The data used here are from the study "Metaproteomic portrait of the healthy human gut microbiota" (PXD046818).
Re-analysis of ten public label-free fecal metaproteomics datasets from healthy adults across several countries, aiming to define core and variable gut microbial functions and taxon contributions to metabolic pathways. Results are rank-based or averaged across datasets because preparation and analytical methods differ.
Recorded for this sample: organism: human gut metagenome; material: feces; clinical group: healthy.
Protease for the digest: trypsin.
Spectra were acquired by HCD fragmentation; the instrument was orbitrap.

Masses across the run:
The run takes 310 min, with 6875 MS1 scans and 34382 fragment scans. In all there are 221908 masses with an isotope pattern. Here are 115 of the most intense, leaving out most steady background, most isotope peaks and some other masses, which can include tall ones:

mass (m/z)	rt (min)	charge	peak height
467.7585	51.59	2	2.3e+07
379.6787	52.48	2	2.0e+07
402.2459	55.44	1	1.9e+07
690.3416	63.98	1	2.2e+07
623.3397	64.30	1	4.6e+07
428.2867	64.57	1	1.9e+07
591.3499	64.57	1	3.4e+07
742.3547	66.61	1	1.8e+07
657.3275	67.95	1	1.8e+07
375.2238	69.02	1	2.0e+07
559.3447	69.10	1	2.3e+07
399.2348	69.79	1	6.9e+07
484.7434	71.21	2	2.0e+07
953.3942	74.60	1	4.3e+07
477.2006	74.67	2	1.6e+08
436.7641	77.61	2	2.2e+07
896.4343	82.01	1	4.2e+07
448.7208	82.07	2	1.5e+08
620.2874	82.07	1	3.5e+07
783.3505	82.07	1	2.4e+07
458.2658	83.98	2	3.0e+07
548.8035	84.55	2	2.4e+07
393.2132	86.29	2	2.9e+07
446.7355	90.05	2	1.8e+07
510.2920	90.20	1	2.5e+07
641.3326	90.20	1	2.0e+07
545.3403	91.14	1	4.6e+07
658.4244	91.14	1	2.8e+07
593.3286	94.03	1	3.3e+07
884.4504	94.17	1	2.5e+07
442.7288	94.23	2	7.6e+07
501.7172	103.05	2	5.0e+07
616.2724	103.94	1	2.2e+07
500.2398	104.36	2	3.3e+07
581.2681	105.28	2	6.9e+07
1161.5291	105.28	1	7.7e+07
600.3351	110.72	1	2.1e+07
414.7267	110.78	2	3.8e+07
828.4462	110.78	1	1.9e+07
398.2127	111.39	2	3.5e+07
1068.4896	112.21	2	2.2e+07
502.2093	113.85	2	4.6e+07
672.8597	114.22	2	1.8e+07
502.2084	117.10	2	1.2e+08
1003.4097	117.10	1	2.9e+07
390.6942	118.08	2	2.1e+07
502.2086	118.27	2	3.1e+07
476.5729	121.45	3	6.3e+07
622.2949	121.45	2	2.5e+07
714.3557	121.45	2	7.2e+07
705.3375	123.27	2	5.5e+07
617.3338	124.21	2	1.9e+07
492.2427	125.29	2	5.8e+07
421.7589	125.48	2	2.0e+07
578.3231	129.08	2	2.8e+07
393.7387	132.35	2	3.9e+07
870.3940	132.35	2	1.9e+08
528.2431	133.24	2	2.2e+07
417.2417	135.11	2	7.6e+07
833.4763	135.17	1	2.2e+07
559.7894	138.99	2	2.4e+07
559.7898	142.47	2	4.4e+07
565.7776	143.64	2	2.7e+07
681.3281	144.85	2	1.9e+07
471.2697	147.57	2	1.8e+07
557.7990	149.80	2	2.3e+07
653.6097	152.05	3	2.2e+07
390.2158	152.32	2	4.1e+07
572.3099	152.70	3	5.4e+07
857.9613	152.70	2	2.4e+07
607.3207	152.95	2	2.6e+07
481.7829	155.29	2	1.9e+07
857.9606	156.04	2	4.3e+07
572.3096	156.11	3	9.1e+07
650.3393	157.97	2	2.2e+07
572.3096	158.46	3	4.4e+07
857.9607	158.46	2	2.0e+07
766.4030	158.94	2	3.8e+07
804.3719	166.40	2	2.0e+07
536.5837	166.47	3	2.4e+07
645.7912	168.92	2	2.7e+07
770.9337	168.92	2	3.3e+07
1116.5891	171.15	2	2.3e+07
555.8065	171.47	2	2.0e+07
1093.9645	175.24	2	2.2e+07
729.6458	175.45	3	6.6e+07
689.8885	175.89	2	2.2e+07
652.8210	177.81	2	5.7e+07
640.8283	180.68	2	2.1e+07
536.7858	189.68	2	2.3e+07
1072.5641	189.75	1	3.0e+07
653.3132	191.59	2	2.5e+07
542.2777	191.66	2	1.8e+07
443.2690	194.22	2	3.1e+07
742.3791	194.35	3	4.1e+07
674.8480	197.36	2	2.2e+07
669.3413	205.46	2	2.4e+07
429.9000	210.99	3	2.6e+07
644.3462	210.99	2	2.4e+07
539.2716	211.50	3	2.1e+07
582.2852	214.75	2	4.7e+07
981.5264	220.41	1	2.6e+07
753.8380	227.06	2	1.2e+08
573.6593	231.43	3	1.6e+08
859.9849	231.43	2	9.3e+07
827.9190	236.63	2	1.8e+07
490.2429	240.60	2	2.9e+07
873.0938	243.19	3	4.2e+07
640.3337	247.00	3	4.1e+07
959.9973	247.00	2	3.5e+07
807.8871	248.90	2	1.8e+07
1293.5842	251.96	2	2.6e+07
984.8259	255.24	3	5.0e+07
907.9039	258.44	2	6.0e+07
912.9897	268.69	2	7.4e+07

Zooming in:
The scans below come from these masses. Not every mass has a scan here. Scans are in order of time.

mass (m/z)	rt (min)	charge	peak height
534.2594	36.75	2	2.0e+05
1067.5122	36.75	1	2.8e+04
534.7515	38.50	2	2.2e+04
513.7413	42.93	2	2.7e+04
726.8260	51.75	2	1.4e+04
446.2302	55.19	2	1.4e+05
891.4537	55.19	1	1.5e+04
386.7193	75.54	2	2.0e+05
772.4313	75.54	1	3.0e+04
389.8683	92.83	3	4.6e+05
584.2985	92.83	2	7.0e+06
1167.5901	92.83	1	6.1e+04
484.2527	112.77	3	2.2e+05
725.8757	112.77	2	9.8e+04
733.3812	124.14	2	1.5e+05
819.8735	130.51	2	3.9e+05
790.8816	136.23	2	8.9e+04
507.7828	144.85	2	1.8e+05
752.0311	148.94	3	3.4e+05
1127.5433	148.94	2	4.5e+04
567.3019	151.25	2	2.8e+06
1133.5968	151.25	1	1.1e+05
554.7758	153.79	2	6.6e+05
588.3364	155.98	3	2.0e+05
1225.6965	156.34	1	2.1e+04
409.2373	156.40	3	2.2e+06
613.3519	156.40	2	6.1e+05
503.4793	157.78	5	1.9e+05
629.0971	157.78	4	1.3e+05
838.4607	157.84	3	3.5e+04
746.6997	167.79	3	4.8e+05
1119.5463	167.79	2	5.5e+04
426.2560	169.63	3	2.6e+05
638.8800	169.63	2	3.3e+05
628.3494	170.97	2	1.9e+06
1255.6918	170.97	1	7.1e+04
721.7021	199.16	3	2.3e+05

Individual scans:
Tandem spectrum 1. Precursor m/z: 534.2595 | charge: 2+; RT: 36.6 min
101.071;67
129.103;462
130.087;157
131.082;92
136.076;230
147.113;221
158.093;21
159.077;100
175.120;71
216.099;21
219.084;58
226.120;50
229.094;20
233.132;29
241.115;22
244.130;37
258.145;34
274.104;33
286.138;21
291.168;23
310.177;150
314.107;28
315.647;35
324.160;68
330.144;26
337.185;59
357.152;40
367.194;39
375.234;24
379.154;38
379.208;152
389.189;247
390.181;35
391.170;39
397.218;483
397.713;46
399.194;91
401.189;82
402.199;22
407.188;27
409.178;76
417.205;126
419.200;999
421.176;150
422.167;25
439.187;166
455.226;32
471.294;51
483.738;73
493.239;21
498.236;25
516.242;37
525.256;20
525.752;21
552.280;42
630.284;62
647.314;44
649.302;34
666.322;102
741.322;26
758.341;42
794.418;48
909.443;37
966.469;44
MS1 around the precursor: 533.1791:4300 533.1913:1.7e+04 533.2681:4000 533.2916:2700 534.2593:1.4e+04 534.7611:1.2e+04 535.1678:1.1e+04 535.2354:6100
Best match: TGDKNNQYK
Match confidence: 99%
Runners-up: none
Identified fragments:
101.07	imm. Q
129.10	y(1)-H2O
130.09	y(1)-NH3
131.08	a(2)
136.08	imm. Y
147.11	y(1)
159.08	b(2)
274.10	b(3)
310.18	y(2)
315.65	b(6)++
357.15	int(NNQ)
397.71	y(6)++
402.20	b(4)
455.23	y(7)++
483.74	y(8)++
498.24	b(5)-H2O
516.24	b(5)
525.26	prec-H2O++
525.75	prec-NH3++
552.28	y(4)
630.28	b(6)
649.30	y(5)-NH3
666.32	y(5)
741.32	b(7)-NH3
758.34	b(7)
794.42	y(6)
909.44	y(7)
966.47	y(8)

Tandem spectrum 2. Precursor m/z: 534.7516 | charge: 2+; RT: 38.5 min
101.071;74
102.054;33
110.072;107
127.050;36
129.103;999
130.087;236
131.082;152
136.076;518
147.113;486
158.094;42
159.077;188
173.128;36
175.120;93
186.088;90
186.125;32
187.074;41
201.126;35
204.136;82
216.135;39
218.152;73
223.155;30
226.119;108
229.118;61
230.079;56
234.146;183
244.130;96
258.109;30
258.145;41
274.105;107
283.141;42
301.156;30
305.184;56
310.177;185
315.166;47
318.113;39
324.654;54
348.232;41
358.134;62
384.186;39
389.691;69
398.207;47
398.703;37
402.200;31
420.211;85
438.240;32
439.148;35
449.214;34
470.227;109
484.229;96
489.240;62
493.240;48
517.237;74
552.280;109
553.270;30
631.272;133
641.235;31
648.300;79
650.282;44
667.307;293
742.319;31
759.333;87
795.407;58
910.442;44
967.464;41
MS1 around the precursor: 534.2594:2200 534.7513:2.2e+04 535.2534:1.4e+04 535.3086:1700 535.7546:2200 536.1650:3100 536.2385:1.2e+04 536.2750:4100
Relative to scan 1, the neutral mass is about 0.98 Da heavier. The peaks in common include that scan's b(2), b(3), b(4), y(1), y(2) and y(4). Moved by the same mass: scan 1's b(5) to 517.24, b(6) to 631.27, b(7) to 759.33, y(5) to 667.31, y(6) to 795.41.
Best match: TGDKN(+0.98)NQYK
Match confidence: 80%
Runners-up: TGDKNN(+0.98)QYK (confidence 20%)
Same sequence; the site is what is uncertain.
Identified fragments, taking the likeliest candidate:
101.07	imm. Q
129.10	y(1)-H2O
130.09	y(1)-NH3
131.08	a(2)
136.08	imm. Y
147.11	y(1)
159.08	b(2)
216.14	int(DK-CO)
230.08	int(N(+0.98)N)
244.13	int(DK)
274.11	b(3)
310.18	y(2)
384.19	b(4)-H2O
389.69	y(6)-NH3++
398.21	y(6)++
402.20	b(4)
438.24	y(3)
484.23	y(8)++
517.24	b(5)
552.28	y(4)
631.27	b(6)
650.28	y(5)-NH3
667.31	y(5)
759.33	b(7)
795.41	y(6)
910.44	y(7)
967.46	y(8)

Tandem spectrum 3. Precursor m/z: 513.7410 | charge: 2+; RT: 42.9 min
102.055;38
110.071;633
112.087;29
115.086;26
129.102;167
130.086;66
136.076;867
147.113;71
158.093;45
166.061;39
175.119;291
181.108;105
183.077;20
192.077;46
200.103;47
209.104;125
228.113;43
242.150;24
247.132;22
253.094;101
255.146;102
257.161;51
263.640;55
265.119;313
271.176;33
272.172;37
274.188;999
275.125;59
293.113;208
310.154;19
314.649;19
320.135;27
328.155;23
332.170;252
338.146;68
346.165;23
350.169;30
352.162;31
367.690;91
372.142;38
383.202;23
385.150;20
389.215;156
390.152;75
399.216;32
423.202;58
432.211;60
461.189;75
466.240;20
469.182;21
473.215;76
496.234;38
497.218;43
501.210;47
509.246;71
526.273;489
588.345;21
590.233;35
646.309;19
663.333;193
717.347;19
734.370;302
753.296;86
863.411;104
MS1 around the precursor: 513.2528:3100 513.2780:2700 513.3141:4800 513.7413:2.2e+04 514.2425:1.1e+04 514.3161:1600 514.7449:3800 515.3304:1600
Best match: YEAHHDVR
Match confidence: 99%
Runners-up: none
Identified fragments:
102.06	imm. E
110.07	imm. H
112.09	imm. R-NH3
136.08	imm. Y
158.09	y(1)-NH3
175.12	y(1)
181.11	int(AH-CO)
209.10	int(AH)
247.13	int(HH-CO)
253.09	int(HD)
257.16	y(2)-NH3
263.64	y(4)++
265.12	a(2)
274.19	y(2)
275.13	int(HH)
293.11	b(2)
320.14	int(EAH-H2O)
332.17	y(5)++
338.15	int(EAH)
346.17	int(AHH)
352.16	int(HDV)
367.69	y(6)++
389.22	y(3)
390.15	int(HHD)
423.20	y(7)-H2O++
432.21	y(7)++
461.19	int(AHHD)
473.22	a(4)
501.21	b(4)
509.25	y(4)-NH3
526.27	y(4)
646.31	y(5)-NH3
663.33	y(5)
717.35	y(6)-NH3
734.37	y(6)
753.30	b(6)
863.41	y(7)

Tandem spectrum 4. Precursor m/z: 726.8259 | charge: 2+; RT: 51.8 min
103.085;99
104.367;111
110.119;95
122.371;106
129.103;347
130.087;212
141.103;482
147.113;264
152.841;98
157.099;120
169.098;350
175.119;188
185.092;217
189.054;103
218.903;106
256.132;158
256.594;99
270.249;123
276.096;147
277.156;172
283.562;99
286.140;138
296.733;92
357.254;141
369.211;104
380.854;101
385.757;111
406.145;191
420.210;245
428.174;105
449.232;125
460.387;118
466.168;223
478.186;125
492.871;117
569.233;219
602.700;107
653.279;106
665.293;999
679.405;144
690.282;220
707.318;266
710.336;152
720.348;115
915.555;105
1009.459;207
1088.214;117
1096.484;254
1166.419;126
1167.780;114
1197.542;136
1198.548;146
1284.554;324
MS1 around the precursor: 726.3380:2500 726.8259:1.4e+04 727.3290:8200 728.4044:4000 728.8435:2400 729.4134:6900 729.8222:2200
Best match: APSTSSSDQTASGEK
Match confidence: 95%
Runners-up: none
Identified fragments:
129.10	y(1)-H2O
130.09	y(1)-NH3
141.10	a(2)
147.11	y(1)
169.10	b(2)
256.13	b(3)
286.14	int(PST)
420.21	y(4)
720.35	y(7)
1009.46	y(10)
1096.48	y(11)
1197.54	y(12)
1198.55	y(12) 13C
1284.55	y(13)

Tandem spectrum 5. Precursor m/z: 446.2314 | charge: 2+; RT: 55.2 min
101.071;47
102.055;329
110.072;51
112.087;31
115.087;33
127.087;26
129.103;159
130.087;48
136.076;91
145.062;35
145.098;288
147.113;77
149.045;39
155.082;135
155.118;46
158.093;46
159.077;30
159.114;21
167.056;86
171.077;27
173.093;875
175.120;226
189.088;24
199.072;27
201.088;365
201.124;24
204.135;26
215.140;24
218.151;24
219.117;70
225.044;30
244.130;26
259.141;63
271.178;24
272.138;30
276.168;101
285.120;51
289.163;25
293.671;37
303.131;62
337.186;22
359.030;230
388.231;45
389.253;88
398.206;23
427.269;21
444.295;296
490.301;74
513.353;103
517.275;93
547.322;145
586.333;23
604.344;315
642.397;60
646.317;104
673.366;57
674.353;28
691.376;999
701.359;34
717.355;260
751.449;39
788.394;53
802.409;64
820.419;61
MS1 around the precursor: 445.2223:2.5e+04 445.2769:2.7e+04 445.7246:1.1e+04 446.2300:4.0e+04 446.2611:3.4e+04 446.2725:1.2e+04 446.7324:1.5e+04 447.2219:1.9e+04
Best match: AESGGTITR
Match confidence: 99%
Runners-up: none
Identified fragments:
102.06	imm. E
112.09	imm. R-NH3
145.06	int(SG)
158.09	y(1)-NH3
159.08	int(GT)
173.09	a(2)
175.12	y(1)
201.09	b(2)
215.14	int(TI)
259.14	y(2)-NH3
276.17	y(2)
293.67	y(6)-H2O++
303.13	int(SGGT)
337.19	y(7)-H2O++
389.25	y(3)
490.30	y(4)
547.32	y(5)
586.33	y(6)-H2O
604.34	y(6)
673.37	y(7)-H2O
674.35	y(7)-NH3
691.38	y(7)
802.41	y(8)-H2O
820.42	y(8)

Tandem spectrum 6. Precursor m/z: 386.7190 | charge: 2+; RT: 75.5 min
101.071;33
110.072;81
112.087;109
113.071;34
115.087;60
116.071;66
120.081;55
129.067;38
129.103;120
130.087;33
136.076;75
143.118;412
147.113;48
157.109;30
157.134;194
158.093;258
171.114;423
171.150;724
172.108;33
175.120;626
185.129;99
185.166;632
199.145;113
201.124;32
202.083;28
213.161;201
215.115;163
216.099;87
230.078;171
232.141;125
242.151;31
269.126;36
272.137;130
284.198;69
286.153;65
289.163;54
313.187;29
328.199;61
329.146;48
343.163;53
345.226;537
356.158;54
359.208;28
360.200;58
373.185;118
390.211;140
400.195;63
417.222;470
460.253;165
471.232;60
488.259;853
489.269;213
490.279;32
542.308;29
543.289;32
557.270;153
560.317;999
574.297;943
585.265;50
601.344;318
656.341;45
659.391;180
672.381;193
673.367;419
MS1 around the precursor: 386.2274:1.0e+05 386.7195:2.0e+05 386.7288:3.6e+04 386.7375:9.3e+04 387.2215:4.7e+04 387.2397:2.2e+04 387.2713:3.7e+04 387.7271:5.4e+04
Best match: VVNDLGR
Match confidence: 95%
Runners-up: none
Identified fragments:
112.09	imm. R-NH3
157.11	y(1)-H2O
158.09	y(1)-NH3
171.15	a(2)
175.12	y(1)
199.15	b(2)
215.12	y(2)-NH3
232.14	y(2)
313.19	b(3)
328.20	y(3)-NH3
329.15	int(VND)
343.16	int(NDL)
345.23	y(3)
460.25	y(4)
557.27	y(5)-NH3
574.30	y(5)
656.34	y(6)-NH3
673.37	y(6)

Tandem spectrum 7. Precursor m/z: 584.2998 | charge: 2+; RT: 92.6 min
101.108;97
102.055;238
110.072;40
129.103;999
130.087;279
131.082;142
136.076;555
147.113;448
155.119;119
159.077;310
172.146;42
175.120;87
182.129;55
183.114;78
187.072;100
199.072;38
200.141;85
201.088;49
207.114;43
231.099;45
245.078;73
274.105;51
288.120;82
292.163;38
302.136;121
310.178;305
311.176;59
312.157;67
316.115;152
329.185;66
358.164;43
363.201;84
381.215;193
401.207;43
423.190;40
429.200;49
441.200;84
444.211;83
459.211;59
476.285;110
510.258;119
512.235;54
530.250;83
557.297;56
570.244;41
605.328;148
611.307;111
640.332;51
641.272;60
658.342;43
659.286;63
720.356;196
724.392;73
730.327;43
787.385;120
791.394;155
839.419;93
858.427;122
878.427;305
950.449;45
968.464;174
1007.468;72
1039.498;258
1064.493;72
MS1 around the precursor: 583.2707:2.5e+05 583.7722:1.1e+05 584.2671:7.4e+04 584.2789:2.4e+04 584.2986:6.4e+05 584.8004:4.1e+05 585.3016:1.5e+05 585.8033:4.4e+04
Best match: TGELKEEAYK
Match confidence: 99%
Runners-up: none
Identified fragments:
101.11	imm. K
102.06	imm. E
129.10	y(1)-H2O
130.09	y(1)-NH3
131.08	a(2)
136.08	imm. Y
147.11	y(1)
159.08	b(2)
288.12	b(3)
310.18	y(2)
363.20	y(3)-H2O
381.22	y(3)
401.21	b(4)
510.26	y(4)
640.33	b(6)-H2O
658.34	b(6)
787.39	b(7)
858.43	b(8)

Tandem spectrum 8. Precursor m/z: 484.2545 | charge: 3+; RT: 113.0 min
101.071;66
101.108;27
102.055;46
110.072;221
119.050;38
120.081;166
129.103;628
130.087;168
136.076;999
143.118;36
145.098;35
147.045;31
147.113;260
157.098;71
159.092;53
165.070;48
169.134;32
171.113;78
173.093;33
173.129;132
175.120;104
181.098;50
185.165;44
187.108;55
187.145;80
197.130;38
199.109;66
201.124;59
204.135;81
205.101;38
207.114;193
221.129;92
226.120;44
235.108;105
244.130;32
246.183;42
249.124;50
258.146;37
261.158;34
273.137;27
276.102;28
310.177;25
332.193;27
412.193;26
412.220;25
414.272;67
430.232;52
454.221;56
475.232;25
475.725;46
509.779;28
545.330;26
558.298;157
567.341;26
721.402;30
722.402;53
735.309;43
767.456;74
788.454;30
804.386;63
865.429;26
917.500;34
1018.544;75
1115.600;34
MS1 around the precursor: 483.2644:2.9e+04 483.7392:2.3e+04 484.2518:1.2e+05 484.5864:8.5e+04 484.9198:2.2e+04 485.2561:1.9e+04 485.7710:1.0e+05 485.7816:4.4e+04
Best match: YATPTEDKADLVK
Match confidence: 99%
Runners-up: none
Identified fragments:
101.11	imm. K
102.06	imm. E
129.10	y(1)-H2O
130.09	y(1)-NH3
136.08	imm. Y
147.11	y(1)
207.11	a(2)
235.11	b(2)
246.18	y(2)
509.78	y(9)++
545.33	y(5)
558.30	y(10)++
788.45	y(7)
917.50	y(8)
1018.54	y(9)
1115.60	y(10)

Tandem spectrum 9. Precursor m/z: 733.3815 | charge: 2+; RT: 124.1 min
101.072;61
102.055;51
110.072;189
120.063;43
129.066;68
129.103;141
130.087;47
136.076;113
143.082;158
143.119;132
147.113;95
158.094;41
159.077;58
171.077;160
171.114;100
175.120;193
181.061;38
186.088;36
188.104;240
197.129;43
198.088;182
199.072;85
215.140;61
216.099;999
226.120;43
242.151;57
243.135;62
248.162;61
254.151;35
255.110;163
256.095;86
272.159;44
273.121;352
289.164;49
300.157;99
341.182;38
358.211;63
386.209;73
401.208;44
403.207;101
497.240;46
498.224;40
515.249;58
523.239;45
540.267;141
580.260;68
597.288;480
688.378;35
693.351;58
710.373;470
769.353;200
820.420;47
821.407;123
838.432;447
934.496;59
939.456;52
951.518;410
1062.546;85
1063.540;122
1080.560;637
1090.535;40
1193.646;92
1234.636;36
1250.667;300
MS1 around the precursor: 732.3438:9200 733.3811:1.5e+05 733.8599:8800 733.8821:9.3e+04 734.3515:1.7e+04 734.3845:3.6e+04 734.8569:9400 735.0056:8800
Best match: NTGIELQLGHNNR
Match confidence: 99%
Runners-up: none
Identified fragments:
101.07	imm. Q
102.06	imm. E
110.07	imm. H
143.12	int(GI-CO)
158.09	y(1)-NH3
159.08	int(TG)
171.11	int(GI)
175.12	y(1)
188.10	a(2)
198.09	b(2)-H2O
199.07	b(2)-NH3
215.14	int(IE-CO)
216.10	b(2)
242.15	int(LQ)
243.14	int(IE)
254.15	int(TGI-H2O)
255.11	b(3)-H2O
256.10	b(3)-NH3
272.16	int(TGI)
273.12	b(3)
289.16	y(2)
300.16	int(GIE)
358.21	a(4)
386.21	b(4)
401.21	int(TGIE)
403.21	y(3)
497.24	b(5)-H2O
498.22	b(5)-NH3
515.25	b(5)
523.24	y(4)-NH3
540.27	y(4)
580.26	y(5)-NH3
597.29	y(5)
693.35	y(6)-NH3
710.37	y(6)
821.41	y(7)-NH3
838.43	y(7)
934.50	y(8)-NH3
951.52	y(8)
1062.55	y(9)-H2O
1080.56	y(9)
1193.65	y(10)
1250.67	y(11)

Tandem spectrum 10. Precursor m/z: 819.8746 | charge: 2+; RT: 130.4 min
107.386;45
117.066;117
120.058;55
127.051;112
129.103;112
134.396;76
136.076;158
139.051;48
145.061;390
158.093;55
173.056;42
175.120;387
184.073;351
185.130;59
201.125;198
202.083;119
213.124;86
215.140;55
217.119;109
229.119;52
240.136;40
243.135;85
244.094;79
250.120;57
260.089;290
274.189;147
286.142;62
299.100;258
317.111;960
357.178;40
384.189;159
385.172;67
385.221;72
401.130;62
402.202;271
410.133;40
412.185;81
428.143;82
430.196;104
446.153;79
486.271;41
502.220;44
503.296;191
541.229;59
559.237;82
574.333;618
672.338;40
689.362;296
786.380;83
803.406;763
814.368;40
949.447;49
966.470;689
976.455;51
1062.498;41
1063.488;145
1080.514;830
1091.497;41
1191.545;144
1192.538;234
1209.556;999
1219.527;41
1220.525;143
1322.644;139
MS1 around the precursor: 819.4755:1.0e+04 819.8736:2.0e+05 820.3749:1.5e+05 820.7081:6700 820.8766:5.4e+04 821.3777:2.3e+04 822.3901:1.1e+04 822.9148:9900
Best match: GSGDIENYNDATQVR
Match confidence: 99%
Runners-up: none
Identified fragments:
117.07	a(2)
127.05	b(2)-H2O
136.08	imm. Y
145.06	b(2)
158.09	y(1)-NH3
173.06	int(GD)
175.12	y(1)
184.07	b(3)-H2O
201.13	int(DI-CO)
202.08	b(3)
215.14	int(IE-CO)
229.12	int(DI)
243.14	int(IE)
244.09	int(EN)
260.09	int(SGD)
274.19	y(2)
286.14	int(GDI)
299.10	b(4)-H2O
317.11	b(4)
357.18	int(IEN)
385.22	y(3)-NH3
402.20	y(7)++
412.19	b(5)-H2O
430.20	b(5)
486.27	y(4)-NH3
503.30	y(4)
541.23	b(6)-H2O
559.24	b(6)
574.33	y(5)
672.34	y(6)-NH3
689.36	y(6)
786.38	y(7)-NH3
803.41	y(7)
949.45	y(8)-NH3
966.47	y(8)
1062.50	y(9)-H2O
1063.49	y(9)-NH3
1080.51	y(9)
1191.55	y(10)-H2O
1192.54	y(10)-NH3
1209.56	y(10)
1322.64	y(11)

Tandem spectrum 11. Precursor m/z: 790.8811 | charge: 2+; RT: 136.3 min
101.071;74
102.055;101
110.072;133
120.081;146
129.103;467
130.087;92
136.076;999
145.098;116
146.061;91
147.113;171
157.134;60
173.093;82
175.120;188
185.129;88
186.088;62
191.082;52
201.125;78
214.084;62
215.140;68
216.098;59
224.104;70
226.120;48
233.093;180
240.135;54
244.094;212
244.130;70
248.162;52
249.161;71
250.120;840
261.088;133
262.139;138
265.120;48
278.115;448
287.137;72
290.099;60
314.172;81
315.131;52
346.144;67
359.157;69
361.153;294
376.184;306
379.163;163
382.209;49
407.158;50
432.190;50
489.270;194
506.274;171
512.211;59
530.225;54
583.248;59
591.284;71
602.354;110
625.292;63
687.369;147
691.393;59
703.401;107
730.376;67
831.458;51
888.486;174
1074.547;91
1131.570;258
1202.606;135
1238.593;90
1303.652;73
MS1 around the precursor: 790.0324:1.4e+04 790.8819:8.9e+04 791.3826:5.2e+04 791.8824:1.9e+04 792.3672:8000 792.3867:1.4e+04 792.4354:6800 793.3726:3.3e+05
Best match: NYTAGGEGGATLINDK
Match confidence: 99%
Runners-up: none
Identified fragments:
102.06	imm. E
129.10	y(1)-H2O
130.09	y(1)-NH3
136.08	imm. Y
145.10	int(TA-CO)
147.11	y(1)
173.09	int(TA)
186.09	int(AGG)
215.14	int(TL)
244.09	int(GGE)
244.13	y(2)-H2O
250.12	a(2)
261.09	b(2)-NH3
262.14	y(2)
265.12	int(YT)
278.12	b(2)
287.14	int(TAGG)
315.13	int(AGGE)
359.16	y(3)-NH3
361.15	b(3)-H2O
376.18	y(3)
379.16	b(3)
432.19	b(4)-H2O
489.27	y(4)
602.35	y(5)
703.40	y(6)
831.46	y(8)
888.49	y(9)
1074.55	y(11)
1131.57	y(12)
1202.61	y(13)
1303.65	y(14)

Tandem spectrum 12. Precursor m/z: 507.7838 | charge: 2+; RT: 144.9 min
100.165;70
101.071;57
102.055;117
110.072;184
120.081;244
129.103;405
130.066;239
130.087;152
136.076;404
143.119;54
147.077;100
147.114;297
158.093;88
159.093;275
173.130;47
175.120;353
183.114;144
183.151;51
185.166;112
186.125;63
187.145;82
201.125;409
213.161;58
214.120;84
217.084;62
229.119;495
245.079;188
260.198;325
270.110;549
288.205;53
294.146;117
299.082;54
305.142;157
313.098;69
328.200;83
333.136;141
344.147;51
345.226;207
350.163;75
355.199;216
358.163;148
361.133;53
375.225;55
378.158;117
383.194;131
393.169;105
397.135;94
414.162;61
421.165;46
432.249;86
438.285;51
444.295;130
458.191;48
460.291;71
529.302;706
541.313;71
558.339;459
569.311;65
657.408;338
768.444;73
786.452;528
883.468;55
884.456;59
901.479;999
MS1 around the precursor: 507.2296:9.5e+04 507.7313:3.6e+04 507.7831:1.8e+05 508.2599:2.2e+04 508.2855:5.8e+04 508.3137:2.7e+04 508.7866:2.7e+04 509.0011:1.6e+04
Best match: none found

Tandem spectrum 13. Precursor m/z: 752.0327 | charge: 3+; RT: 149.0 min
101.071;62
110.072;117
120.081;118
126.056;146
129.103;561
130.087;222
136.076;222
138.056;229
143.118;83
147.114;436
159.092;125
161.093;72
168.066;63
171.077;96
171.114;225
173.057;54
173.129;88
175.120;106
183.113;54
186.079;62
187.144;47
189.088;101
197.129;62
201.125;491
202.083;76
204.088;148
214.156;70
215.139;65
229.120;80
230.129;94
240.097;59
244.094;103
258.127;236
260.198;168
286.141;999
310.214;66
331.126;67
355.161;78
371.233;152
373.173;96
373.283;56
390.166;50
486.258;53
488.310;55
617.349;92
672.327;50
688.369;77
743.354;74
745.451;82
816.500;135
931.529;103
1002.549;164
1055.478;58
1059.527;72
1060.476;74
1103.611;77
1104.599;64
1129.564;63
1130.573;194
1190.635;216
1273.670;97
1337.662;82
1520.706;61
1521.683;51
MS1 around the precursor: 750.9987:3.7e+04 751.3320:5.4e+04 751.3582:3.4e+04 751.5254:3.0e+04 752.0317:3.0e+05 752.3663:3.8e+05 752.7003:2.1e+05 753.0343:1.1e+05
Best match: IGDISTSNEM(+15.99)STADAKEDLIK
Match confidence: 98%
Runners-up: none
Identified fragments:
129.10	y(1)-H2O
130.09	y(1)-NH3
143.12	a(2)
147.11	y(1)
171.11	b(2)
187.14	y(3)++
260.20	y(2)
286.14	b(3)
331.13	int(SNE)
355.16	int(KED-H2O)
373.17	int(KED)
373.28	y(3)
390.17	int(STSN)
486.26	b(5)
488.31	y(4)
617.35	y(5)
745.45	y(6)
1002.55	y(9)
1103.61	y(10)
1190.64	y(11)
1273.67	y(12)-CH4SO
1337.66	y(12)

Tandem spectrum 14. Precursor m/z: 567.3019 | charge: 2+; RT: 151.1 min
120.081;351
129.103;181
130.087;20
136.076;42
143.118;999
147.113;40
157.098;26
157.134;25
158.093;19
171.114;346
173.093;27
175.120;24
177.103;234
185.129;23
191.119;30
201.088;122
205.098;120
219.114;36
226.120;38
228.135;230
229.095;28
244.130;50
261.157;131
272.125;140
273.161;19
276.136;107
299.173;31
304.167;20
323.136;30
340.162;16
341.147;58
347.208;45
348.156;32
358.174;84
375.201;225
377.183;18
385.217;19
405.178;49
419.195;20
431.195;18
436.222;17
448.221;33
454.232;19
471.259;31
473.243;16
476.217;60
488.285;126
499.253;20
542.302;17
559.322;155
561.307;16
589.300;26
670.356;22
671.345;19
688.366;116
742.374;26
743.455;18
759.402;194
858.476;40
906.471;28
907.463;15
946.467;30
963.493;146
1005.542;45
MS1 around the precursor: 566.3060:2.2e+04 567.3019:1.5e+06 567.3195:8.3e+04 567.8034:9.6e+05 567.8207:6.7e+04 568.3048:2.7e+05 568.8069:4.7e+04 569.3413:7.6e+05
Best match: AVGFAEALNNK
Match confidence: 99%
Runners-up: none
Identified fragments:
120.08	imm. F
129.10	y(1)-H2O
130.09	y(1)-NH3
143.12	a(2)
147.11	y(1)
157.10	int(VG)
157.13	int(AL-CO)
171.11	b(2)
173.09	int(AE-CO)
177.10	int(GF-CO)
185.13	int(AL)
191.12	int(FA-CO)
201.09	int(AE)
205.10	int(GF)
219.11	int(FA)
228.14	b(3)
229.10	int(NN)
244.13	y(2)-NH3
261.16	y(2)
272.13	int(AEA)
276.14	int(GFA)
299.17	int(ALN)
304.17	int(VGF)
347.21	a(4)
348.16	int(FAE)
358.17	y(3)-NH3
375.20	b(4)
405.18	int(GFAE)
419.20	int(FAEA)
471.26	y(4)-NH3
473.24	y(9)-H2O++
488.29	y(4)
559.32	y(5)
670.36	y(6)-H2O
671.35	y(6)-NH3
688.37	y(6)
742.37	y(7)-NH3
759.40	b(8)
906.47	y(8)
946.47	y(9)-NH3
963.49	y(9)

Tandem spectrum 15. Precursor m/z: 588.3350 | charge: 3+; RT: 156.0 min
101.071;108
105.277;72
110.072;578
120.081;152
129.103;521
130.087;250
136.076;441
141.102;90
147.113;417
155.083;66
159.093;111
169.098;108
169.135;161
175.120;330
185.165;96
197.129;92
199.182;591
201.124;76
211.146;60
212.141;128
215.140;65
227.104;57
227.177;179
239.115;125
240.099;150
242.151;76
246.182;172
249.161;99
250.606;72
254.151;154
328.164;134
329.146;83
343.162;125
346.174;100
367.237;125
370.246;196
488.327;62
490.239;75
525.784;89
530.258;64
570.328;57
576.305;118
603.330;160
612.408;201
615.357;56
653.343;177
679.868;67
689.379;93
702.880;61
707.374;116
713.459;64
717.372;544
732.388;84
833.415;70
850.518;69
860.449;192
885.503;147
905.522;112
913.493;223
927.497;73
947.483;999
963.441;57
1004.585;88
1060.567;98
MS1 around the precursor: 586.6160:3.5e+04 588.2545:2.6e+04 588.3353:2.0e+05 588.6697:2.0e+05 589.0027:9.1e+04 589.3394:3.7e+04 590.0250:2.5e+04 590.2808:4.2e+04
Best match: RFEGLNPVHTPGVLVK
Match confidence: 99%
Runners-up: none
Identified fragments:
110.07	imm. H
120.08	imm. F
129.10	y(1)-H2O
130.09	y(1)-NH3
147.11	y(1)
246.18	y(2)
254.15	int(PGV)
367.24	int(PGVL)
490.24	b(4)
525.78	b(9)++
576.31	b(10)++
603.33	b(5)
612.41	y(6)
653.34	b(12)++
689.38	a(6)
702.88	b(13)++
713.46	y(7)
717.37	b(6)
850.52	y(8)
885.50	a(8)
913.49	b(8)

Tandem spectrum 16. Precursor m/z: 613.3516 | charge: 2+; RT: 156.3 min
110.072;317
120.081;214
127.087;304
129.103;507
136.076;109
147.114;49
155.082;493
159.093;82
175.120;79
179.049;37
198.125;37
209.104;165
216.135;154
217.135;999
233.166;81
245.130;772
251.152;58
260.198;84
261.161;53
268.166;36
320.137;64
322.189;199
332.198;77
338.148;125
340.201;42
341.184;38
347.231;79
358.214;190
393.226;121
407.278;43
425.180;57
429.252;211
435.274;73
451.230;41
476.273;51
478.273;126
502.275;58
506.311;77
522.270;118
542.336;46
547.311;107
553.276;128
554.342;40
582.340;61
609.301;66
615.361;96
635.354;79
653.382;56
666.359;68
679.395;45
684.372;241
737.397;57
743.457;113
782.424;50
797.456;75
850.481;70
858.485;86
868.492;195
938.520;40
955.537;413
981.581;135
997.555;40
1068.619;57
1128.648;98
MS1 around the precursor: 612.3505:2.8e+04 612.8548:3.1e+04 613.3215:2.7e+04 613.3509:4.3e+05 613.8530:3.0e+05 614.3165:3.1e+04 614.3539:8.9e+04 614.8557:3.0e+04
Best match: PFIAIHAESKL
Match confidence: 99%
Runners-up: none
Identified fragments:
110.07	imm. H
120.08	imm. F
198.13	int(SK-H2O)
209.10	int(HA)
216.14	int(SK)
217.14	a(2)
233.17	int(FI-CO)
245.13	b(2)
251.15	int(IH)
260.20	y(2)
261.16	int(FI)
320.14	int(HAE-H2O)
322.19	int(AIH)
332.20	int(FIA)
338.15	int(HAE)
340.20	b(6)++
347.23	y(3)
358.21	b(3)
393.23	int(AIHA)
425.18	int(HAES)
429.25	b(4)
435.27	int(IAIH)
451.23	int(IHAE)
476.27	y(4)
542.34	b(5)
547.31	y(5)
666.36	y(6)-H2O
679.40	b(6)
684.37	y(6)
797.46	y(7)
850.48	y(8)-H2O
868.49	y(8)
981.58	y(9)
1128.65	y(10)

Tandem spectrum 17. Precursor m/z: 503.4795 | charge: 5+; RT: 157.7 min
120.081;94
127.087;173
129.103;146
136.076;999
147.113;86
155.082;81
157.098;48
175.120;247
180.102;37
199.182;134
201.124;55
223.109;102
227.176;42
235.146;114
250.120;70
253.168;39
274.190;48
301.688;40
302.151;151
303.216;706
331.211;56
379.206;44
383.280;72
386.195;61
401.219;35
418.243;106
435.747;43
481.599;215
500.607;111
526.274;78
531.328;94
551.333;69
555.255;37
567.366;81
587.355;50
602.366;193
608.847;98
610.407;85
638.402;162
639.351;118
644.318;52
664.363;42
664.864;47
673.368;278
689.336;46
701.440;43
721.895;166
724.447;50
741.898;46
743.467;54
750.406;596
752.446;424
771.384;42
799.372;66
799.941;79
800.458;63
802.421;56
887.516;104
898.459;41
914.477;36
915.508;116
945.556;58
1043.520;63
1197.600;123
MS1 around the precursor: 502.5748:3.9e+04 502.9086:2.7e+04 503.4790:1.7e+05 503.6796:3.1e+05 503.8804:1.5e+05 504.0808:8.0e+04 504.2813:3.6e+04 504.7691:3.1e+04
Best match: IIRPSANYVGPEDRPFVALDKR
Match confidence: 99%
Runners-up: none
Identified fragments:
120.08	imm. F
127.09	int(GP-CO)
129.10	int(VG-CO)
136.08	imm. Y
155.08	int(GP)
157.10	int(VG)
175.12	y(1)
199.18	a(2)
227.18	b(2)
301.69	y(5)++
303.22	y(2)
383.28	b(3)
401.22	y(3)-NH3
418.24	y(3)
481.60	y(12)+++
500.61	y(13)+++
531.33	y(4)
551.33	y(9)++
567.37	b(5)
602.37	y(5)
608.85	y(10)++
610.41	a(6)
638.40	b(6)
664.36	y(11)-H2O++
664.86	y(11)-H2O++ 13C
673.37	y(11)++
701.44	y(6)
721.90	y(12)++
724.45	a(7)
741.90	y(13)-NH3++
750.41	y(13)++
752.45	b(7)
799.94	y(14)++
887.52	a(8)
898.46	b(16)-NH3++
915.51	b(8)
945.56	y(8)

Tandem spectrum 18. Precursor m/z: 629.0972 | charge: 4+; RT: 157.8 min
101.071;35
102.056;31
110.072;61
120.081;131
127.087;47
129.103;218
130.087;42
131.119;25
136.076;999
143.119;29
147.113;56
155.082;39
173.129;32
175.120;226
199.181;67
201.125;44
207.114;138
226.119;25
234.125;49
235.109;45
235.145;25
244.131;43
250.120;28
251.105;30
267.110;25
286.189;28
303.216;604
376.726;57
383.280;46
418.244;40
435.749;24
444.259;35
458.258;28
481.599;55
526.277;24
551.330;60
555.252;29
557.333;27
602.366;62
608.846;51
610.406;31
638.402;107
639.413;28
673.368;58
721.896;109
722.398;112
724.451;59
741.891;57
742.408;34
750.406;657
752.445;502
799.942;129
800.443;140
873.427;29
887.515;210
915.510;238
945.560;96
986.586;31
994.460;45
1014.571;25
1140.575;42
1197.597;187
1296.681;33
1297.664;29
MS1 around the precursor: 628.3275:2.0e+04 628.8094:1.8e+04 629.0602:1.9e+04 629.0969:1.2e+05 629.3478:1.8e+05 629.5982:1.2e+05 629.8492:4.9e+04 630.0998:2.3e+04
Same neutral mass as scan 17, at another charge and at about the same time. Recurring here: scan 17's y(8), y(9)++, y(10)++, y(11)++, y(12)++, y(12)+++, y(13)++ and y(14)++.
Best match: IIRPSANYVGPEDRPFVALDKR
Match confidence: 99%
Runners-up: none
Identified fragments:
102.06	imm. E
120.08	imm. F
127.09	int(GP-CO)
136.08	imm. Y
155.08	int(GP)
175.12	y(1)
199.18	a(2)
244.13	int(DK)
286.19	y(2)-NH3
303.22	y(2)
376.73	b(7)++
383.28	b(3)
418.24	y(3)
458.26	b(8)++
481.60	y(12)+++
551.33	y(9)++
602.37	y(5)
608.85	y(10)++
610.41	a(6)
638.40	b(6)
673.37	y(11)++
721.90	y(12)++
722.40	y(12)++ 13C
724.45	a(7)
741.89	y(13)-NH3++
750.41	y(13)++
752.45	b(7)
799.94	y(14)++
800.44	y(14)++ 13C
887.52	a(8)
915.51	b(8)
945.56	y(8)
986.59	a(9)
1014.57	b(9)

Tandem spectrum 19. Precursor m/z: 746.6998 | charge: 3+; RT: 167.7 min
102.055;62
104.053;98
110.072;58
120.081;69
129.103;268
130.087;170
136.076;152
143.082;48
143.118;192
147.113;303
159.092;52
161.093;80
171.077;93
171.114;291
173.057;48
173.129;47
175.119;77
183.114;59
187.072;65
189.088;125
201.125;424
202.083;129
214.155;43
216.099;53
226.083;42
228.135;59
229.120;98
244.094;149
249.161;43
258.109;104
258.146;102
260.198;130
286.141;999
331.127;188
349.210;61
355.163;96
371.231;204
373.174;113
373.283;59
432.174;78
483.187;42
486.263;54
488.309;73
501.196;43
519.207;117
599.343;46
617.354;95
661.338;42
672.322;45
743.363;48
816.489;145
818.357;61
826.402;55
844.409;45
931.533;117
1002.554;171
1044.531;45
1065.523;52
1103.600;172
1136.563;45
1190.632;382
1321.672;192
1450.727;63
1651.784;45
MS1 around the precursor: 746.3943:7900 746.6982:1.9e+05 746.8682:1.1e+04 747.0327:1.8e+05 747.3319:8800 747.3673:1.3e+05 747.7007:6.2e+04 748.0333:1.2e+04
Against scan 13, this peptide measures about 16.00 Da lighter. Recurring here: that scan's y(1), y(2), y(3), y(4), y(5), y(9), y(10) and y(11). Shifted by that mass: scan 13's y(12) to 1321.67.
Best match: IGDISTSNEMSTADAKEDLIK
Match confidence: 98%
Runners-up: none
Identified fragments:
102.06	imm. E
104.05	imm. M
129.10	y(1)-H2O
130.09	y(1)-NH3
143.12	a(2)
147.11	y(1)
161.09	int(ST-CO)
171.08	int(ST-H2O)
171.11	b(2)
173.06	int(GD)
173.13	int(IS-CO)
183.11	int(IS-H2O)
187.07	int(AD)
189.09	int(ST)
201.13	int(IS)
202.08	int(SN)
216.10	int(NE-CO)
226.08	int(NE-H2O)
229.12	int(DI)
244.09	int(NE)
258.11	int(ADA)
258.15	a(3)
260.20	y(2)
286.14	b(3)
331.13	int(SNE)
355.16	int(KED-H2O)
373.17	int(KED)
373.28	y(3)
432.17	int(TSNE)
486.26	b(5)
488.31	y(4)
599.34	y(5)-H2O
617.35	y(5)
661.34	y(12)++
816.49	y(7)
826.40	y(15)++
1002.55	y(9)
1103.60	y(10)
1190.63	y(11)
1321.67	y(12)
1450.73	y(13)
1651.78	y(15)

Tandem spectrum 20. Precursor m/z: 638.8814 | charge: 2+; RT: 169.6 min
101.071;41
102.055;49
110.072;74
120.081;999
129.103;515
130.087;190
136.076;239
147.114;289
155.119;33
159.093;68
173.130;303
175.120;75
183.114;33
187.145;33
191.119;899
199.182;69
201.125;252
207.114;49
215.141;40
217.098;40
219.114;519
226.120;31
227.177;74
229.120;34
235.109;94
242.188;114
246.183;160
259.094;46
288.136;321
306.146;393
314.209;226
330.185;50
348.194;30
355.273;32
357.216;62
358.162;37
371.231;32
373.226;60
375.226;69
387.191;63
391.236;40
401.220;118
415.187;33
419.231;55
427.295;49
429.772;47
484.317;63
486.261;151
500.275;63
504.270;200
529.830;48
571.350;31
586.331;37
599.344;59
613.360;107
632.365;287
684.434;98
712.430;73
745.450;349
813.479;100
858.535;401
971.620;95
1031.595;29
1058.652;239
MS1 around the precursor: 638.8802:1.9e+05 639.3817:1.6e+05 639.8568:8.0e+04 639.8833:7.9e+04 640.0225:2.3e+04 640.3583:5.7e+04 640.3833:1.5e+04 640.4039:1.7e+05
Best match: AFSILLKEEVK
Match confidence: 99%
Runners-up: none
Identified fragments:
102.06	imm. E
120.08	imm. F
129.10	y(1)-H2O
130.09	y(1)-NH3
147.11	y(1)
173.13	int(SI-CO)
183.11	int(SI-H2O)
191.12	a(2)
199.18	int(IL-CO)
201.13	int(SI)
207.11	int(FS-CO)
217.10	int(FS-H2O)
219.11	b(2)
227.18	int(IL)
229.12	int(EV)
235.11	int(FS)
242.19	int(LK)
246.18	y(2)
259.09	int(EE)
288.14	b(3)-H2O
306.15	b(3)
314.21	int(SIL)
330.19	int(FSI-H2O)
348.19	int(FSI)
355.27	int(LLK)
357.22	y(3)-H2O
358.16	int(EEV)
371.23	int(LKE)
373.23	y(6)++
375.23	y(3)
387.19	int(KEE)
391.24	a(4)
401.22	b(4)-H2O
419.23	b(4)
427.30	int(SILL)
429.77	y(7)++
484.32	int(LLKE)
486.26	y(4)-H2O
500.28	int(LKEE)
504.27	y(4)
529.83	y(9)++
632.37	y(5)
745.45	y(6)
858.54	y(7)
971.62	y(8)
1058.65	y(9)

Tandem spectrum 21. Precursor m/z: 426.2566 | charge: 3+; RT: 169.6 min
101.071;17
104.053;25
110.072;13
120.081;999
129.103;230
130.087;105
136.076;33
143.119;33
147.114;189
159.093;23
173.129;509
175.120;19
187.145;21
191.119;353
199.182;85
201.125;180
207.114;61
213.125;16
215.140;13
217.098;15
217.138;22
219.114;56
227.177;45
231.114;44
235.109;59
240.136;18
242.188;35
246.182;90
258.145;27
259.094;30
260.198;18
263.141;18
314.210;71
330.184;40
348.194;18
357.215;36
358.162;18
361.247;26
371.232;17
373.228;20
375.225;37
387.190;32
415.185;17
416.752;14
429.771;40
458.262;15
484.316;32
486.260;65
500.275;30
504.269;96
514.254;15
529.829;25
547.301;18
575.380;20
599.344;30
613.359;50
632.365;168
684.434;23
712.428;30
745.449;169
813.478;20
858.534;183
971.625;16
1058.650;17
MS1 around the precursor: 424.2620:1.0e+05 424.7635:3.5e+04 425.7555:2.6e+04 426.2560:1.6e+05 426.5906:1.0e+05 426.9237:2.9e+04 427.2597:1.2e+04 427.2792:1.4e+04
The same neutral mass as scan 20, at another charge and at about the same time. Shared peaks include that scan's y(5), y(6), y(6)++, y(7), y(7)++, y(8), y(9) and y(9)++.
Best match: AFSILLKEEVK
Match confidence: 99%
Runners-up: none
Identified fragments:
120.08	imm. F
129.10	y(1)-H2O
130.09	y(1)-NH3
147.11	y(1)
173.13	int(SI-CO)
191.12	a(2)
199.18	int(IL-CO)
201.13	int(SI)
207.11	int(FS-CO)
217.10	int(FS-H2O)
219.11	b(2)
227.18	int(IL)
235.11	int(FS)
240.14	int(KE-H2O)
242.19	int(LK)
246.18	y(2)
258.15	int(KE)
259.09	int(EE)
314.21	int(SIL)
330.18	int(FSI-H2O)
348.19	int(FSI)
357.22	y(3)-H2O
358.16	int(EEV)
371.23	int(LKE)
373.23	y(6)++
375.23	y(3)
387.19	int(KEE)
429.77	y(7)++
484.32	int(LLKE)
486.26	y(4)-H2O
500.28	int(LKEE)
504.27	y(4)
529.83	y(9)++
632.37	y(5)
745.45	y(6)
858.53	y(7)
971.63	y(8)
1058.65	y(9)

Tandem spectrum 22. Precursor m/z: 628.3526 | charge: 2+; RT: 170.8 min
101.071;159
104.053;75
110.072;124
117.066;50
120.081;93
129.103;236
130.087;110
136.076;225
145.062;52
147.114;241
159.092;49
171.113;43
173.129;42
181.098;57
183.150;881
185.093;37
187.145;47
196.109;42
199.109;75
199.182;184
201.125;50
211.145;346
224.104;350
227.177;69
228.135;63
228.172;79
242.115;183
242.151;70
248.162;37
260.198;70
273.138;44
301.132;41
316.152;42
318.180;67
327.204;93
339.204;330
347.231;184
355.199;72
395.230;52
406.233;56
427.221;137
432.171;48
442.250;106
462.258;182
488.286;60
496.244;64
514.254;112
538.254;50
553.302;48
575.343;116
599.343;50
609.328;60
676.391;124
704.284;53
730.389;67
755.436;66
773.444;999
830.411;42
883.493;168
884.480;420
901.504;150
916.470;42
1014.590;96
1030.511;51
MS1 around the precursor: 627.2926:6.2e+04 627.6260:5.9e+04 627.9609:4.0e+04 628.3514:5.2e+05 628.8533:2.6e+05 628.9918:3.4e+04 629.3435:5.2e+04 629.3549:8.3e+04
Best match: GSPIQPTLDSLK
Match confidence: 99%
Runners-up: none
Identified fragments:
101.07	imm. Q
117.07	a(2)
129.10	y(1)-H2O
130.09	y(1)-NH3
145.06	b(2)
147.11	y(1)
171.11	int(PT-CO)
173.13	int(SL-CO)
181.10	int(PT-H2O)
183.15	int(PI-CO)
185.09	int(SP)
199.11	int(PT)
201.13	int(SL)
211.15	int(PI)
224.10	b(3)-H2O
242.12	b(3)
242.15	int(IQ)
260.20	y(2)
316.15	int(LDS)
327.20	a(4)
339.20	int(PIQ)
347.23	y(3)
355.20	b(4)
427.22	int(PTLD)
442.25	y(8)-H2O++
462.26	y(4)
514.25	int(PTLDS)
575.34	y(5)
676.39	y(6)
755.44	y(7)-H2O
773.44	y(7)
883.49	y(8)-H2O
884.48	y(8)-NH3
901.50	y(8)
1014.59	y(9)

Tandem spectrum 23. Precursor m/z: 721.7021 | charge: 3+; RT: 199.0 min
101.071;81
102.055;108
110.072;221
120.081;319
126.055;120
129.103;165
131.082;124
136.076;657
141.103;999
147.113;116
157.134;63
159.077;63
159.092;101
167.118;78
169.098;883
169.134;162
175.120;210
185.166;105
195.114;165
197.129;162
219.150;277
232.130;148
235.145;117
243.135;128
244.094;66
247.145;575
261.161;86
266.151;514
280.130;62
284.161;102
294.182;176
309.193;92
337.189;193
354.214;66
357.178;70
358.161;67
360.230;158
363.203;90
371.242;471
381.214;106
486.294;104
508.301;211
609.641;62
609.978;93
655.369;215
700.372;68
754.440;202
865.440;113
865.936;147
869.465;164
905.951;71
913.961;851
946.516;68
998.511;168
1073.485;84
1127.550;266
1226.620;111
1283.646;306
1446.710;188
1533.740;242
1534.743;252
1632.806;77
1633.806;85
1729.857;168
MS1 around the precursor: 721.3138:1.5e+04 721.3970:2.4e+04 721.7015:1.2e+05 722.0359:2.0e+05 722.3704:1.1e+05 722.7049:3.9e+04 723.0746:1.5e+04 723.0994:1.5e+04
Best match: APPAPPVSYGVEEDVFHPVR
Match confidence: 99%
Runners-up: none
Identified fragments:
102.06	imm. E
110.07	imm. H
120.08	imm. F
136.08	imm. Y
141.10	a(2)
167.12	int(PP-CO)
169.10	b(2)
169.13	int(PV-CO)
175.12	y(1)
195.11	int(PP)
197.13	int(PV)
219.15	int(VF-CO)
247.15	int(VF)
266.15	b(3)
284.16	int(PVS)
294.18	int(PPV)
309.19	a(4)
337.19	b(4)
354.21	y(3)-NH3
358.16	int(VEE)
363.20	int(PPAP)
371.24	y(3)
381.21	int(PPVS)
508.30	y(4)
655.37	y(5)
754.44	y(6)
865.44	y(15)++
865.94	y(15)++ 13C
869.47	y(7)
913.96	y(16)++
998.51	y(8)
1127.55	y(9)
1226.62	y(10)
1283.65	y(11)
1446.71	y(12)
1533.74	y(13)
1534.74	y(13) 13C
1632.81	y(14)
1633.81	y(14) 13C
1729.86	y(15)

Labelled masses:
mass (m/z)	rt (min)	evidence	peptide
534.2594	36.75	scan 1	TGDKNNQYK
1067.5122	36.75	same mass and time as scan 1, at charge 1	TGDKNNQYK
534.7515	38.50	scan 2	TGDKN(+0.98)NQYK (site uncertain)
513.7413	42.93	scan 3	YEAHHDVR
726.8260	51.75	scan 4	APSTSSSDQTASGEK
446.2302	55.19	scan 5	AESGGTITR
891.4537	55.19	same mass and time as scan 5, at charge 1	AESGGTITR
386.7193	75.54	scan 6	VVNDLGR
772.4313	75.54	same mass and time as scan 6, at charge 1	VVNDLGR
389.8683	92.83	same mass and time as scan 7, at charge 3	TGELKEEAYK
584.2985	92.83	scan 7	TGELKEEAYK
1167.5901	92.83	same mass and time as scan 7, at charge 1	TGELKEEAYK
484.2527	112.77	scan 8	YATPTEDKADLVK
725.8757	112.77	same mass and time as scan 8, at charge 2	YATPTEDKADLVK
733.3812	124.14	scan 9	NTGIELQLGHNNR
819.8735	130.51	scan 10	GSGDIENYNDATQVR
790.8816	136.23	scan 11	NYTAGGEGGATLINDK
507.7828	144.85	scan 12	unlabelled
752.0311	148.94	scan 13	IGDISTSNEM(+15.99)STADAKEDLIK
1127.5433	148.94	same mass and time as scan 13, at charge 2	IGDISTSNEM(+15.99)STADAKEDLIK
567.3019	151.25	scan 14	AVGFAEALNNK
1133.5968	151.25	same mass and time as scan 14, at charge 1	AVGFAEALNNK
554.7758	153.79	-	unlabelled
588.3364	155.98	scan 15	RFEGLNPVHTPGVLVK
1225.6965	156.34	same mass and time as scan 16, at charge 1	PFIAIHAESKL
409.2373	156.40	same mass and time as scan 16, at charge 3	PFIAIHAESKL
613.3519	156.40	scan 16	PFIAIHAESKL
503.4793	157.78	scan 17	IIRPSANYVGPEDRPFVALDKR
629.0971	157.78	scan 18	IIRPSANYVGPEDRPFVALDKR
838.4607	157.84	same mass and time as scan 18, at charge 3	IIRPSANYVGPEDRPFVALDKR
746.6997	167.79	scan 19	IGDISTSNEMSTADAKEDLIK
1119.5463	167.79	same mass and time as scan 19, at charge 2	IGDISTSNEMSTADAKEDLIK
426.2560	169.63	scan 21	AFSILLKEEVK
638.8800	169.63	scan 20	AFSILLKEEVK
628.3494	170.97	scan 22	GSPIQPTLDSLK
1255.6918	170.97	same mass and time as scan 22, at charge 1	GSPIQPTLDSLK
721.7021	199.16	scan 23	APPAPPVSYGVEEDVFHPVR